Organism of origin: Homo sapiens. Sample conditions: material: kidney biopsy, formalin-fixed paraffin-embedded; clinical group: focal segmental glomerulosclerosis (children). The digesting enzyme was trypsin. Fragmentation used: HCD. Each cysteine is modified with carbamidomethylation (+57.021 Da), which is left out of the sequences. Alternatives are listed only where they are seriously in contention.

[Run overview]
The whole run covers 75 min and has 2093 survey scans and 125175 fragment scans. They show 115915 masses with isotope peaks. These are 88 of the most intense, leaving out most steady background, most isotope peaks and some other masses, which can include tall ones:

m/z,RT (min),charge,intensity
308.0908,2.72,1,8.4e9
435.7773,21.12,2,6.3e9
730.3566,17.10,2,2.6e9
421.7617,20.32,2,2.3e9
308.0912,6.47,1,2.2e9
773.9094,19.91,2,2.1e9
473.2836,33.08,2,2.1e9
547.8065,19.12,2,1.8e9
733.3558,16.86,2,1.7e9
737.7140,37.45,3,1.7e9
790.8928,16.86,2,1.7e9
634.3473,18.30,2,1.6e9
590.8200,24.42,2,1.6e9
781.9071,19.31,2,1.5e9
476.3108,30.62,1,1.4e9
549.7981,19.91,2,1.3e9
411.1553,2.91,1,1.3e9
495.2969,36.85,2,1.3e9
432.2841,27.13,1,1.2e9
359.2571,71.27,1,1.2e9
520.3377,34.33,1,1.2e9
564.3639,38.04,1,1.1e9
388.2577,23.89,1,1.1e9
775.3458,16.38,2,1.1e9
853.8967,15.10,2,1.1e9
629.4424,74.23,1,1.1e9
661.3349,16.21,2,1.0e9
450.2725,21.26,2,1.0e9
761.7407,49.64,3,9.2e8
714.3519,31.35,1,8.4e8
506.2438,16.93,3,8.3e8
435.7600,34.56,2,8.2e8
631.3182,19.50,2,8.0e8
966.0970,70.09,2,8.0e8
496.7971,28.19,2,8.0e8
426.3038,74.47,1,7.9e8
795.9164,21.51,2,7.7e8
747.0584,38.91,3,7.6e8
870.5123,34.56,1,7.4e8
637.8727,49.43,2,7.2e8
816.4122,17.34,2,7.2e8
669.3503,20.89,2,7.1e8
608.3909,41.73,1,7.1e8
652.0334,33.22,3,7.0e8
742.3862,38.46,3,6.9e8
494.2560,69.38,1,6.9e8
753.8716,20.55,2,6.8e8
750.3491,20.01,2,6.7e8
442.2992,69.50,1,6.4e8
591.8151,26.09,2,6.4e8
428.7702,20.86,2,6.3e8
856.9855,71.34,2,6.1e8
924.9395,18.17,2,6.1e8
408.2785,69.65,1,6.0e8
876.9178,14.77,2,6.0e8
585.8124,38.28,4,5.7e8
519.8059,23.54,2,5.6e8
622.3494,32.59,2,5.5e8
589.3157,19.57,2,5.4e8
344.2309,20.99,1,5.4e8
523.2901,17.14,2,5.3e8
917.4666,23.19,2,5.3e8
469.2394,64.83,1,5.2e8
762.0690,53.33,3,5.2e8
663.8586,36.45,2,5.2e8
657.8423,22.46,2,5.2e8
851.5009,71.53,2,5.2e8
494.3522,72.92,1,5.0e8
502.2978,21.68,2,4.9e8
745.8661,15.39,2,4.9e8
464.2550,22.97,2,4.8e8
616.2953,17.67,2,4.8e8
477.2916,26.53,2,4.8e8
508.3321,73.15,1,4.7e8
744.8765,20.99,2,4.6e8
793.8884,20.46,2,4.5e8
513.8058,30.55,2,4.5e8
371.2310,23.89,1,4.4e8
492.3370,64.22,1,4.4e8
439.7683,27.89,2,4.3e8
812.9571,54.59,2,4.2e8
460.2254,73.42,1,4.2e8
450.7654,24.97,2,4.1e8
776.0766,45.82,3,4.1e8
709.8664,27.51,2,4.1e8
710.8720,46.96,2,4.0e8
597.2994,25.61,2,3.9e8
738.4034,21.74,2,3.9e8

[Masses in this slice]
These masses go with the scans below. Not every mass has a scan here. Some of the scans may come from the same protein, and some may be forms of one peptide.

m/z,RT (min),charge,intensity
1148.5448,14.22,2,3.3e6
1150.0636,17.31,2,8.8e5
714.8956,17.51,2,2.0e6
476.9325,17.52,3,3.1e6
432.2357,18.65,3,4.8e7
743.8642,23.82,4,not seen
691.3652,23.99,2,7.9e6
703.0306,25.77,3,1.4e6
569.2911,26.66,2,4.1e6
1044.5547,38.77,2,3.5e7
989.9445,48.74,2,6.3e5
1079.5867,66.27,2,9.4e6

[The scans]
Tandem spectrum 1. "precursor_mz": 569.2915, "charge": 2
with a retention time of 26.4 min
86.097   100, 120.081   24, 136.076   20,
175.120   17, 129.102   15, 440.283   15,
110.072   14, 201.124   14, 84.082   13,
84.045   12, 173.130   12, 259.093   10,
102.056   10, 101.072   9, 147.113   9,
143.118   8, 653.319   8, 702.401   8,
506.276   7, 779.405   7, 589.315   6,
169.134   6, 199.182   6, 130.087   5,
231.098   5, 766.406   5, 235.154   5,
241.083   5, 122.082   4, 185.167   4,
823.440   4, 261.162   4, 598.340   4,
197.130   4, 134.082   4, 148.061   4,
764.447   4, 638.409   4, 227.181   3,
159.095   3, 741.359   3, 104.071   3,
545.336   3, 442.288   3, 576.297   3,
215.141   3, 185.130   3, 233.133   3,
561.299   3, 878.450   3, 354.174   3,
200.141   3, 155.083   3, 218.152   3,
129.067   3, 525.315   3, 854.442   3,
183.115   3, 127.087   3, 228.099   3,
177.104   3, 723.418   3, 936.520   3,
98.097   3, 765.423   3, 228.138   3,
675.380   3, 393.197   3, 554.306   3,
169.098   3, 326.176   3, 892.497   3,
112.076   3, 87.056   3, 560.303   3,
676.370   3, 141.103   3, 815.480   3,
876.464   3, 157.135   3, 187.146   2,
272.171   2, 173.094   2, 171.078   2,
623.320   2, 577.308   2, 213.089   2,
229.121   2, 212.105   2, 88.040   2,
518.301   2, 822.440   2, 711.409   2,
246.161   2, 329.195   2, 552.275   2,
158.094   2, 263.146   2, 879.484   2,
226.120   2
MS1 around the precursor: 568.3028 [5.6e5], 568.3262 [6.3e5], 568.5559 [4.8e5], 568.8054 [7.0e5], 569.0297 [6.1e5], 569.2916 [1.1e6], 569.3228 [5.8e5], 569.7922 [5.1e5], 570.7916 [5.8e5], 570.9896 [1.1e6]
First choice: EEILM(ox)LM(ox)AR
Match probability: 0.99
Fragment annotation:
175.12 y1
246.16 y2
393.20 y3
506.28 y4
653.32 y5
766.41 y6
879.48 y7
259.09 b2
158.09 y1-NH3
329.20 y3-CH4SO
589.32 y5-CH4SO
702.40 y6-CH4SO
241.08 b2-H2O
354.17 b3-H2O
102.06 a1
231.10 a2
84.05 Imm-E-H2O
86.10 Imm-L/I

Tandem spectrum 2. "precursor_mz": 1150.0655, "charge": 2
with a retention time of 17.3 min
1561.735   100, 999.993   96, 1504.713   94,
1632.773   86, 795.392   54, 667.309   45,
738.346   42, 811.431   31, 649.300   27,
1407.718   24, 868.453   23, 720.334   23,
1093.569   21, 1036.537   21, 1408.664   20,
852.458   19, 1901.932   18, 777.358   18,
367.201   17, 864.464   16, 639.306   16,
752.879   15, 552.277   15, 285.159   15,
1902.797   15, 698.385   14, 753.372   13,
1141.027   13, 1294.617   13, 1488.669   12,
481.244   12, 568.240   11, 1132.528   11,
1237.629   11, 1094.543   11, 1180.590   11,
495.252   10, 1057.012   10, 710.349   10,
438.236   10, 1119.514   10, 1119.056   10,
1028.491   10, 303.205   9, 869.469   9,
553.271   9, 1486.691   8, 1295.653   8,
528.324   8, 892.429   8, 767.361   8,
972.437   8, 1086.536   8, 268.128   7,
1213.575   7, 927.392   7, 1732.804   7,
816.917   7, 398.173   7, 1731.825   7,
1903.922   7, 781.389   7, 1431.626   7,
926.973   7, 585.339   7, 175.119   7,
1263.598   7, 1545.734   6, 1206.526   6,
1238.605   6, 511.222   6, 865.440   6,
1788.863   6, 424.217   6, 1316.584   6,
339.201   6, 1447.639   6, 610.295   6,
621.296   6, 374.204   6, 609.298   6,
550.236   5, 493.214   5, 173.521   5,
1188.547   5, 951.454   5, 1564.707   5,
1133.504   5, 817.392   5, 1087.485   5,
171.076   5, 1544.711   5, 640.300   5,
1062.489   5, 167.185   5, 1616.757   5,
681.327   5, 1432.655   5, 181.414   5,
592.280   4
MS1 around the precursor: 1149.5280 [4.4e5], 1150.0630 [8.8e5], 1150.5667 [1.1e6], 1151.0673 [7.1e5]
First choice: GEGGPP(ox)GVAGPP(ox)GGSGPAGP(ox)P(ox)GPQGVK
Match probability: 0.85
Fragment annotation:
303.21 y3
528.32 y5
585.34 y6
698.39 y7
811.43 y8
868.45 y9
1036.54 y11
1093.57 y12
1180.59 y13
1237.63 y14
1294.62 y15
1504.71 y17
752.88 y17++
1561.74 y18
781.39 y18++
1632.77 y19
816.92 y19++
1788.86 y21
1901.93 y22
951.45 y22++
999.99 y23++
1028.49 y24++
1057.01 y25++
398.17 b5
511.22 b6
568.24 b7
667.31 b8
738.35 b9
892.43 b11
1062.49 b13
1119.51 b14
1206.53 b15
1431.63 b18
1488.67 b19
610.30 y14-H2O++
639.31 y15-NH3++
1544.71 y18-NH3
550.24 b7-H2O
649.30 b8-H2O
720.33 b9-H2O
777.36 b10-H2O
1188.55 b15-H2O
710.35 a9
1141.03 p-H2O++
171.08 int(P(ox)G)
268.13 int(GPP(ox))
367.20 int(PP(ox)GV)
438.24 int(PP(ox)GVA)
552.28 int(P(ox)GPQGV)

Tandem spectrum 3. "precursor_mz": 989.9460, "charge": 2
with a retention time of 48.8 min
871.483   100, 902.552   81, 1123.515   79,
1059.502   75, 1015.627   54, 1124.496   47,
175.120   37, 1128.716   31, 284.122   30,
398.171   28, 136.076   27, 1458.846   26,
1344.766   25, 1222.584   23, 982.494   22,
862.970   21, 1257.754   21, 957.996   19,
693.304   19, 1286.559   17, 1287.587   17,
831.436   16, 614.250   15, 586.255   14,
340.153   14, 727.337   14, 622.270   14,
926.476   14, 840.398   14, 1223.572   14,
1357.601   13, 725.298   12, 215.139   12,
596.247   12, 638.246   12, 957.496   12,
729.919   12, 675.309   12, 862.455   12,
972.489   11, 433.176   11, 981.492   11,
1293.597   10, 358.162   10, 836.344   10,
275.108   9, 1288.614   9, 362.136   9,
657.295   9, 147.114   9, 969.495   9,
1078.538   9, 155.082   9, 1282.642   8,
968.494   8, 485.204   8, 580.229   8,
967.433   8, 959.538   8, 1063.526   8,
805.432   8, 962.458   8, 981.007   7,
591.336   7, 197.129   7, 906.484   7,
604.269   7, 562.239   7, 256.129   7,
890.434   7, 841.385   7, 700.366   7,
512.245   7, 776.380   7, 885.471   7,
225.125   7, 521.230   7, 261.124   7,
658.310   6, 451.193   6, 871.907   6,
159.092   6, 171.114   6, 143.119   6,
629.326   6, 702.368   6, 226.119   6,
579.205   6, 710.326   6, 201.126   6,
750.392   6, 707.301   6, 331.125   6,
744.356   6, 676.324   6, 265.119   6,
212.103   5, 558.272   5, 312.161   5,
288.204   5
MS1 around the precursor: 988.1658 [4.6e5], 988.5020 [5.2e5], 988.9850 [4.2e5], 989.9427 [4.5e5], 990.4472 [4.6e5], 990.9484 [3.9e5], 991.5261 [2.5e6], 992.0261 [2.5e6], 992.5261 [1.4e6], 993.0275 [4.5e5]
First choice: EIDYTAYPWFAGNM(ox)ER
Match probability: 0.99
Fragment annotation:
175.12 y1
451.19 y3
1123.52 y9
358.16 b3
521.23 b4
622.27 b5
693.30 b6
1286.56 b10
1357.60 b11
1059.50 y9-CH4SO
1293.60 y11-CH4SO
225.13 b2-H2O
340.15 b3-H2O
604.27 b5-H2O
675.31 b6-H2O
215.14 a2
136.08 Imm-Y
159.09 Imm-W

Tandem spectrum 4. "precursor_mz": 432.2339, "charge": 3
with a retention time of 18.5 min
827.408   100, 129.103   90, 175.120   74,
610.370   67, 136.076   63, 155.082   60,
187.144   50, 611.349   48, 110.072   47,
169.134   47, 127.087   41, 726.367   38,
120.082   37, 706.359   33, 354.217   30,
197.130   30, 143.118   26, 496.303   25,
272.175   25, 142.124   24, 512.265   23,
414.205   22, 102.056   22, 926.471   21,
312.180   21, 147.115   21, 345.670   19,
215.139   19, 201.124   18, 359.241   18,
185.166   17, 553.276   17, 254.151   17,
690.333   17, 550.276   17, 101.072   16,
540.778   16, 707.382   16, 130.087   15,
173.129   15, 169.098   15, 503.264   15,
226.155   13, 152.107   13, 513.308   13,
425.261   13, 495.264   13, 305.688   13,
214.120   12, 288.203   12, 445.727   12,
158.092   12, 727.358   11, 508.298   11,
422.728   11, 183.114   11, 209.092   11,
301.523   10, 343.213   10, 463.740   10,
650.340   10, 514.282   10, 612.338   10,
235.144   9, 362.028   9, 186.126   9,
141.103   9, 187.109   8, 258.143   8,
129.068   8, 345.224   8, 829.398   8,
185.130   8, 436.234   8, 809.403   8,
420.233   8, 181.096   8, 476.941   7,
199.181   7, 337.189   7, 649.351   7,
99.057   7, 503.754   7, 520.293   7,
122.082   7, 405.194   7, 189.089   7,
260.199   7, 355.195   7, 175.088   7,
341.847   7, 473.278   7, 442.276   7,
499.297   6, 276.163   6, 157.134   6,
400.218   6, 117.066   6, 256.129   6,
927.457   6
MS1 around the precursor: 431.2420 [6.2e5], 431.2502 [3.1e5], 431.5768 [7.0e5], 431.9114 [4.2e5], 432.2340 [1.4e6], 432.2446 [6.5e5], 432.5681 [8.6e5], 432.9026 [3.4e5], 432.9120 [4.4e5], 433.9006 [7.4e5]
First choice: LTGPVTDDALHR
Match probability: 0.99
Fragment annotation:
175.12 y1
312.18 y2
425.26 y3
496.30 y4
726.37 y6
827.41 y7
414.21 y7++
926.47 y8
463.74 y8++
512.27 y9++
341.85 y9+++
540.78 y10++
215.14 b2
158.09 y1-NH3
809.40 y7-H2O
405.19 y7-H2O++
503.26 y9-H2O++
503.75 y9-NH3++
197.13 b2-H2O
254.15 b3-H2O
187.14 a2
256.13 int(TGP)
110.07 Imm-H

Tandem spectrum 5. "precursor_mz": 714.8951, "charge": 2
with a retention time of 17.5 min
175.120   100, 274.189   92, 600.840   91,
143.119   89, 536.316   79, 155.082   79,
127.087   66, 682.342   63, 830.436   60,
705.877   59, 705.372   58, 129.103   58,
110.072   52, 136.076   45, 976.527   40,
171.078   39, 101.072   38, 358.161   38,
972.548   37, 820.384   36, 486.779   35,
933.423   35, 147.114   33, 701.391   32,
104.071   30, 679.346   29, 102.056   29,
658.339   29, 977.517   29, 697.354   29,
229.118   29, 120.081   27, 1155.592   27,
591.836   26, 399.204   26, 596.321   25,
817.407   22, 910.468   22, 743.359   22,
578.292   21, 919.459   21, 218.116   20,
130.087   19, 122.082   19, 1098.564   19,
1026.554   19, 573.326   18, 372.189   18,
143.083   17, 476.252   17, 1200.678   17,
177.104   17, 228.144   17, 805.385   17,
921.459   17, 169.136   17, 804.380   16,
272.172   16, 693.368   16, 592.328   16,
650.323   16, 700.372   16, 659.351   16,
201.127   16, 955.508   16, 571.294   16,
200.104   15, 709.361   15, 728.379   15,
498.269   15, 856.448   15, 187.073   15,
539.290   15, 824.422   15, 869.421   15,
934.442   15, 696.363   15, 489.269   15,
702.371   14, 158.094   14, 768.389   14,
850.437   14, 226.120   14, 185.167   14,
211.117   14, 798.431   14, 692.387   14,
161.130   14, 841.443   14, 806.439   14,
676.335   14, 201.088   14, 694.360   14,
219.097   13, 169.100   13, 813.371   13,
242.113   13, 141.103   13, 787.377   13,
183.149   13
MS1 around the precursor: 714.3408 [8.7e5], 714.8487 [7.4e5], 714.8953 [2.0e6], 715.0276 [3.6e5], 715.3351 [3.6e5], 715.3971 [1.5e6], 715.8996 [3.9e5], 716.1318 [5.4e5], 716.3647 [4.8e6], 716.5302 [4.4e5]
First choice: LDEVK(me)EQVAEVR
Match probability: 0.90
Fragment annotation:
175.12 y1
274.19 y2
573.33 y5
701.39 y6
830.44 y7
972.55 y8
486.78 y8++
536.32 y9++
1200.68 y10
600.84 y10++
658.34 y11++
229.12 b2
358.16 b3
728.38 b6
856.45 b7
955.51 b8
1026.55 b9
1155.59 b10
578.29 b10++
158.09 y1-NH3
591.84 y10-H2O++
592.33 y10-NH3++
201.13 a2
705.88 p-H2O++
101.07 Imm-Q
102.06 Imm-E

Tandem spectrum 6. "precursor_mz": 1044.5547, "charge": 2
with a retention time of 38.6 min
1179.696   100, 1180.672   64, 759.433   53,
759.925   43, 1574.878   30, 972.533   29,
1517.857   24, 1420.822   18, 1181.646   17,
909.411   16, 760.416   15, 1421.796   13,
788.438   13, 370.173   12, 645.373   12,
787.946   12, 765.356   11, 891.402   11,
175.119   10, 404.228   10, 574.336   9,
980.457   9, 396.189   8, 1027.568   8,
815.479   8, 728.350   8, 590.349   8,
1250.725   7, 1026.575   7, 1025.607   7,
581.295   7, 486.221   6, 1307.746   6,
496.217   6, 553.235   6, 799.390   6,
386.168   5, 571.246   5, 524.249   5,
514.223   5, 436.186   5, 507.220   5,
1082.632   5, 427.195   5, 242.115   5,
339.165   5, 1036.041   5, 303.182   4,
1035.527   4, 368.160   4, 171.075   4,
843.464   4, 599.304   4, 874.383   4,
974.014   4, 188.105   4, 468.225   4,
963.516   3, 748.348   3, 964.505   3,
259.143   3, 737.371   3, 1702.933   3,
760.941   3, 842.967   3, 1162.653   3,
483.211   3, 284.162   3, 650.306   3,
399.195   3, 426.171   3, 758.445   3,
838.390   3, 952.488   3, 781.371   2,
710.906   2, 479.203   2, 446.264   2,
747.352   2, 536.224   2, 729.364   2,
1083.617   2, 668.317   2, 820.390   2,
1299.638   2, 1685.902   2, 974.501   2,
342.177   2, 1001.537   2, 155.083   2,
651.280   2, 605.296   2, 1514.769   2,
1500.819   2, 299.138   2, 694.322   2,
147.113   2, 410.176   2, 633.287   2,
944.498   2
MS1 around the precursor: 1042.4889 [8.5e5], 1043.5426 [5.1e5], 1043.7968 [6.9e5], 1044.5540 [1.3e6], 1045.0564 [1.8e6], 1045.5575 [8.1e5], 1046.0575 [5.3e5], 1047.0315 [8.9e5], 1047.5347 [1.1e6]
First choice: GSP(ox)GAQGPP(ox)GAPGPLGIAGITGAR
Match probability: 0.75
Fragment annotation:
175.12 y1
303.18 y3
404.23 y4
574.34 y6
645.37 y7
758.45 y8
815.48 y9
1025.61 y11
1082.63 y12
1179.70 y13
590.35 y13++
1250.73 y14
1307.75 y15
1420.82 y16
710.91 y16++
1517.86 y17
759.43 y17++
1574.88 y18
787.95 y18++
1702.93 y19
972.53 y22++
386.17 b5
514.22 b6
571.25 b7
668.32 b8
838.39 b10
909.41 b11
1514.77 b18
1162.65 y13-NH3
1500.82 y17-NH3
1685.90 y19-NH3
842.97 y19-H2O++
843.46 y19-NH3++
963.52 y22-H2O++
368.16 b5-H2O
496.22 b6-H2O
553.24 b7-H2O
651.28 b8-NH3
891.40 b11-H2O
1035.53 p-H2O++
1036.04 p-NH3++
155.08 int(GP)
242.12 int(P(ox)GA)
370.17 int(P(ox)GAQ)
396.19 int(QGPP(ox))
427.20 int(P(ox)GAQG)
524.25 int(P(ox)GAQGP)

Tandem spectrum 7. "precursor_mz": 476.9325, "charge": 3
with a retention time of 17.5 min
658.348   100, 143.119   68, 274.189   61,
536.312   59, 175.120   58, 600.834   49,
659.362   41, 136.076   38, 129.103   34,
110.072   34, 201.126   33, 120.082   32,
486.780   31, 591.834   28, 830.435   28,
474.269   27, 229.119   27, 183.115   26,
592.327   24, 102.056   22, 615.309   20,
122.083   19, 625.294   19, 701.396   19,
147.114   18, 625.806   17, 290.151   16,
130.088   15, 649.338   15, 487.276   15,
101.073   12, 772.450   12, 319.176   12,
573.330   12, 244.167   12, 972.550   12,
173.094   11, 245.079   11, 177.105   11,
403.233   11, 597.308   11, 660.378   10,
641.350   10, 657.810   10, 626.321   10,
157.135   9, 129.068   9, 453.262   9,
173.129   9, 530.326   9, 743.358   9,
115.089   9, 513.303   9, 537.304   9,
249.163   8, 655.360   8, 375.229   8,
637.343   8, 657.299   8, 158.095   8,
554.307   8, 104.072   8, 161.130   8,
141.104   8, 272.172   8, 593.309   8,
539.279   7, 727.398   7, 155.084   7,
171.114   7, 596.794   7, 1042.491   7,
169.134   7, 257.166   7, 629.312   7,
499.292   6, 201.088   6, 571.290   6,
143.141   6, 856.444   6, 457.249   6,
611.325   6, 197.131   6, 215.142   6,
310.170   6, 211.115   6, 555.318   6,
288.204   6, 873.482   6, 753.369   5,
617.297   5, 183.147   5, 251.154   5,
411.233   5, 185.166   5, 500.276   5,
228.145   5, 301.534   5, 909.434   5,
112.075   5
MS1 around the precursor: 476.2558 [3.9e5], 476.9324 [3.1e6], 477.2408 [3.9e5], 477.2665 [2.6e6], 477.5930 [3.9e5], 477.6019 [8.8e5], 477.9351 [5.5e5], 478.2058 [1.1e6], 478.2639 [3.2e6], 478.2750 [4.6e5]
The same neutral mass as scan 5, at another charge and at about the same time. Recurring here: that scan's y5, y6, y7, y8, y8++, y9++, y10++ and y11++.
First choice: LDEVK(me)EQVAEVR
Match probability: 0.90
Fragment annotation:
175.12 y1
274.19 y2
403.23 y3
474.27 y4
573.33 y5
701.40 y6
830.44 y7
972.55 y8
486.78 y8++
536.31 y9++
600.83 y10++
658.35 y11++
229.12 b2
856.44 b7
158.10 y1-NH3
257.17 y2-NH3
591.83 y10-H2O++
592.33 y10-NH3++
649.34 y11-H2O++
201.13 a2
143.12 int(VA-CO)
171.11 int(VA)
173.09 int(AE-CO)
201.09 int(AE)
245.08 int(DE)
499.29 int(VK(me)EQ)
500.28 int(EVK(me)E)
101.07 Imm-Q
102.06 Imm-E

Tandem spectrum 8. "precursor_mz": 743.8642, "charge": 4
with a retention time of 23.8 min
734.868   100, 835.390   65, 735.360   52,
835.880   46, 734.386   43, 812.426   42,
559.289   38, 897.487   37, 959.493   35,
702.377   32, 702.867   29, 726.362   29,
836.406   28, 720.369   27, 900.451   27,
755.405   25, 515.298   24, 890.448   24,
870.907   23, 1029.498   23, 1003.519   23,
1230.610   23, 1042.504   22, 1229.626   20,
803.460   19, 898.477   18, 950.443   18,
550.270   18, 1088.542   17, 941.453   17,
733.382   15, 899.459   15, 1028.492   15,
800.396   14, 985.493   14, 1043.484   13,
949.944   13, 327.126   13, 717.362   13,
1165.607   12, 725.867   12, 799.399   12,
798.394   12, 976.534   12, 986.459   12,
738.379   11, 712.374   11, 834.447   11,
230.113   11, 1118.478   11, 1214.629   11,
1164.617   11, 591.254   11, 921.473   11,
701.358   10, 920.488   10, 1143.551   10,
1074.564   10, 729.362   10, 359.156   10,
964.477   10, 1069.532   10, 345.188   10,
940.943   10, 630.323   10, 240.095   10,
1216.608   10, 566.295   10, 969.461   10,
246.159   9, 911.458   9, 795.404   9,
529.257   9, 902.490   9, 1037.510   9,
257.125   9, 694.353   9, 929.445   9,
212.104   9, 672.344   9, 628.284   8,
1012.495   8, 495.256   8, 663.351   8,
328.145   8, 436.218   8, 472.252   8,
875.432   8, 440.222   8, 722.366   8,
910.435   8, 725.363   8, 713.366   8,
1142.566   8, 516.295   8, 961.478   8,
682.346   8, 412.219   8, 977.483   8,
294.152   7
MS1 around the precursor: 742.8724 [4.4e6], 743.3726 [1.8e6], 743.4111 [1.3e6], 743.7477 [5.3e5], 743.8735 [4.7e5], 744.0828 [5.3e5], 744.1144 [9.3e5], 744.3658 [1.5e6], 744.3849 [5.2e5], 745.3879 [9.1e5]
First choice: GPP(ox)GPQGLP(ox)GLAGTAGEP(ox)GRDGNPGSDGLP(ox)GR
Match probability: 0.35
Fragment annotation:
345.19 y3
515.30 y5
630.32 y6
717.36 y7
436.22 y9++
985.49 y10
1042.50 y11
835.39 y17++
870.91 y18++
949.94 y20++
550.27 b6
720.37 b8
890.45 b10
1003.52 b11
1074.56 b12
940.94 y20-H2O++
702.38 b8-H2O
1214.63 b14-H2O
899.46 b20-H2O++
212.10 int(AGT-H2O)
230.11 int(AGT)
359.16 int(TAGE)
412.22 int(QGLP(ox))
566.30 int(P(ox)GPQGL)
941.45 y20-H2O++ isotope
950.44 y20++ isotope

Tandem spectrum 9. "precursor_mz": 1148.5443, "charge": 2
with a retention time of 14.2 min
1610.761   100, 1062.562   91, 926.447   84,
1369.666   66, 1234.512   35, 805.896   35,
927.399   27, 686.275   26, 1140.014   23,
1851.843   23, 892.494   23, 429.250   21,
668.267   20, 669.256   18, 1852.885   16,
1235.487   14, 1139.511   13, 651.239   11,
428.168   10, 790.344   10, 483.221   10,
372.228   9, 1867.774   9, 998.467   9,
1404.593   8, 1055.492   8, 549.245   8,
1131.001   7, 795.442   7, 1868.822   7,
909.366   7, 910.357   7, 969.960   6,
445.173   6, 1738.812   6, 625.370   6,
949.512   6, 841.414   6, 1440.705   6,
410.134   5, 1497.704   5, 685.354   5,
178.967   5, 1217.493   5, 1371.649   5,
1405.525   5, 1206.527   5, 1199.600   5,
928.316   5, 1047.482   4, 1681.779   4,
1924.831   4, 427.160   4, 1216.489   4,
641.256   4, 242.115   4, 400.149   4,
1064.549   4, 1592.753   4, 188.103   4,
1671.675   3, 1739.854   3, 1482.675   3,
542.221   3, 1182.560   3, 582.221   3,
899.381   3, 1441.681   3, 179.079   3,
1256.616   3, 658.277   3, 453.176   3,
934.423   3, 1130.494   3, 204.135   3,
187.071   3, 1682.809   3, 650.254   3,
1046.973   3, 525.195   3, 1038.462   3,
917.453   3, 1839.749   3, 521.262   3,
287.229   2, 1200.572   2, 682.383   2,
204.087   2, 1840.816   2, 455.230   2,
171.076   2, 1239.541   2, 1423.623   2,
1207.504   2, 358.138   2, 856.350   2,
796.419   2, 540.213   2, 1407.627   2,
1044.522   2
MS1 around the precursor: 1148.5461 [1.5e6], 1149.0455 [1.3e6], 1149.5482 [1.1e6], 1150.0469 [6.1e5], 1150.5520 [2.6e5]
First choice: GENGSP(ox)GAP(ox)GAP(ox)GHP(ox)GPP(ox)GPVGPAGK
Match probability: 0.60
Fragment annotation:
204.14 y2
372.23 y4
429.25 y5
625.37 y7
682.38 y8
795.44 y9
892.49 y10
949.51 y11
1062.56 y12
1199.60 y13
1256.62 y14
1369.67 y15
685.35 y15++
1440.71 y16
1610.76 y18
805.90 y18++
841.41 y19++
926.45 y21++
969.96 y22++
998.47 y23++
1055.49 y24++
187.07 b2
358.14 b4
445.17 b5
686.28 b8
856.35 b10
1234.51 b14
1404.59 b16
1671.68 b19
934.42 b21++
1924.83 b22
1046.97 b24++
427.16 b5-H2O
540.21 b6-H2O
668.27 b8-H2O
669.26 b8-NH3
909.37 b11-H2O
910.36 b11-NH3
1216.49 b14-H2O
1217.49 b14-NH3
1038.46 b24-NH3++
658.28 a8
1139.51 p-H2O++
1140.01 p-NH3++
171.08 int(P(ox)G)
242.12 int(P(ox)GA)
483.22 int(P(ox)GAP(ox)GA)
549.25 int(P(ox)GAP(ox)GH)
1047.48 b24++ isotope

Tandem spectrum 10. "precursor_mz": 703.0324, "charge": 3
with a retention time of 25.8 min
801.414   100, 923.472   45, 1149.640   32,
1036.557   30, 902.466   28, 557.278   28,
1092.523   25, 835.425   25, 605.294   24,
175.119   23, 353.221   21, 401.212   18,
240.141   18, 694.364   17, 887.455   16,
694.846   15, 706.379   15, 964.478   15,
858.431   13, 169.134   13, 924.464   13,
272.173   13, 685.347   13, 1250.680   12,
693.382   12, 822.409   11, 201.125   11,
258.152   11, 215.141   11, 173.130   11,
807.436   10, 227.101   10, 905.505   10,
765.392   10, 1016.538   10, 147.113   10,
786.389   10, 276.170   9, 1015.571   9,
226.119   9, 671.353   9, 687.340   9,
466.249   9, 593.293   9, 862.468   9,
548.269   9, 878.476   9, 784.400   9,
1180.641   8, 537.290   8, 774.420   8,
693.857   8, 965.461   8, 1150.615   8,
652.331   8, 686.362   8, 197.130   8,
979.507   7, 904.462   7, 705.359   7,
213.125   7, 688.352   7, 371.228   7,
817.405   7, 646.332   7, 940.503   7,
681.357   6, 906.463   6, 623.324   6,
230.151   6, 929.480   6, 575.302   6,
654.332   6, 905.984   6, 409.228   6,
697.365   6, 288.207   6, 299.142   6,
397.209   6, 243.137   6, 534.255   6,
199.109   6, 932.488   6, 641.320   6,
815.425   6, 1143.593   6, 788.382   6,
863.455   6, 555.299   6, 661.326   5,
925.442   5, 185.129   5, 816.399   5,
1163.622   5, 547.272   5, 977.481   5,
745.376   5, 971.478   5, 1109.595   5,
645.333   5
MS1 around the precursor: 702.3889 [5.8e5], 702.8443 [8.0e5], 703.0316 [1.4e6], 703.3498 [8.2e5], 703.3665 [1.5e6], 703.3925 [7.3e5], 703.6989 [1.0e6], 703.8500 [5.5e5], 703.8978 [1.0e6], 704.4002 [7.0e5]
First choice: AYK(me)SELEEQLTPVAEETR
Match probability: 0.65
Alternatives: AYKSE(me)LEEQLTPVAEETR, 0.20
These differ only in where the modification sits.
Fragment annotation, taking the likeliest candidate:
175.12 y1
276.17 y2
534.26 y4
605.29 y5
801.41 y7
401.21 y7++
902.47 y8
1143.59 y10
822.41 y14++
593.29 b5
706.38 b6
835.43 b7
964.48 b8
1092.52 b9
258.15 y2-H2O
686.36 y6-H2O
687.34 y6-NH3
784.40 y7-NH3
817.41 b7-H2O
645.33 b11-NH3++
693.86 b12-NH3++
697.37 p-NH3+++
397.21 int(PVAE)

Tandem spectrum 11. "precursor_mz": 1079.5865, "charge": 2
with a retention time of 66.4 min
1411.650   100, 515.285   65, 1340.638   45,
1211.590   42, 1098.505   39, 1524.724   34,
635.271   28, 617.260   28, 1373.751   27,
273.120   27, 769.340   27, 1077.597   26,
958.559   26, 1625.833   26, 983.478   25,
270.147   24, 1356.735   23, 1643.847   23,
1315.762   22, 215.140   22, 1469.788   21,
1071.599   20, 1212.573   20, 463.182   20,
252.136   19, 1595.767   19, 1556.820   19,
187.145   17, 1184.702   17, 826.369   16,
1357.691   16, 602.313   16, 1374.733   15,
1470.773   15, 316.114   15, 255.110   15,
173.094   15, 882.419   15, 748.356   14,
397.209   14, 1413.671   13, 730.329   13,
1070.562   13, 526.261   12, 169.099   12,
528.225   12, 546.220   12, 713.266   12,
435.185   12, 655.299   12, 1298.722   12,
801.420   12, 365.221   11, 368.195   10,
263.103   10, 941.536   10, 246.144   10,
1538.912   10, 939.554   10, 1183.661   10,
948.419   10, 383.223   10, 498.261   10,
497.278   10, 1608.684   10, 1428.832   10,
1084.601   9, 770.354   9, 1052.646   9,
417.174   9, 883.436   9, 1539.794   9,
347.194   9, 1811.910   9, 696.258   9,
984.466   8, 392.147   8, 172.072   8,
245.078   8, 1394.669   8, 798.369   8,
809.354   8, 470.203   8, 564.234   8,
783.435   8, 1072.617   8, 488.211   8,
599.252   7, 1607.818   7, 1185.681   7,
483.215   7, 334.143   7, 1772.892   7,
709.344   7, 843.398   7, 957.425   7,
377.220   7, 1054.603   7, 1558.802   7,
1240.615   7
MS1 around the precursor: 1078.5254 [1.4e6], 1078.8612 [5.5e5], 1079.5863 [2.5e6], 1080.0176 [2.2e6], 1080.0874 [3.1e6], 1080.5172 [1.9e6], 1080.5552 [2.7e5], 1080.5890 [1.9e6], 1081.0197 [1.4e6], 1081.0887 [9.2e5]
First choice: no confident match
Seems to contain ions of: TAFDEAIAELDTLNEESYK, 2+, precursor 1080.02. Ions: y3 397.21, b4 435.19, b6 635.27, b7 748.36, y6 769.34, y7 882.42, y12 1411.65

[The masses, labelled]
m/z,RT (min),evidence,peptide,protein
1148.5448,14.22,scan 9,GENGSP(ox)GAP(ox)GAP(ox)GHP(ox)GPP(ox)GPVGPAGK (uncertain),"COL3A1, if the peptide is right"
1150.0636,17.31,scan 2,GEGGPP(ox)GVAGPP(ox)GGSGPAGP(ox)P(ox)GPQGVK,COL3A1
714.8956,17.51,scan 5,LDEVK(me)EQVAEVR,APOE
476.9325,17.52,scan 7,LDEVK(me)EQVAEVR,APOE
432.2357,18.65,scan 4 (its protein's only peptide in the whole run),LTGPVTDDALHR,RASIP1 (rests on one peptide)
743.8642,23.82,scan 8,GPP(ox)GPQGLP(ox)GLAGTAGEP(ox)GRDGNPGSDGLP(ox)GR (only a guess),"COL3A1, if the peptide is right"
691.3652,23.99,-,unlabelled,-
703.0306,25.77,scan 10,AYK(me)SELEEQLTPVAEETR (site uncertain),APOE
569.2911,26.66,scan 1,EEILM(ox)LM(ox)AR,PTCD3
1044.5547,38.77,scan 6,GSP(ox)GAQGPP(ox)GAPGPLGIAGITGAR (uncertain),"COL3A1, if the peptide is right"
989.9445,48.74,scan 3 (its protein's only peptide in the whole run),EIDYTAYPWFAGNM(ox)ER,VAV2 (rests on one peptide)
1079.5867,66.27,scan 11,unlabelled,-

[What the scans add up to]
- Scans 5, 7 and 10: 2 peptides of Apolipoprotein E (APOE, P02649). These scans cover residues 91-108 and 247-258 of its 317 residues.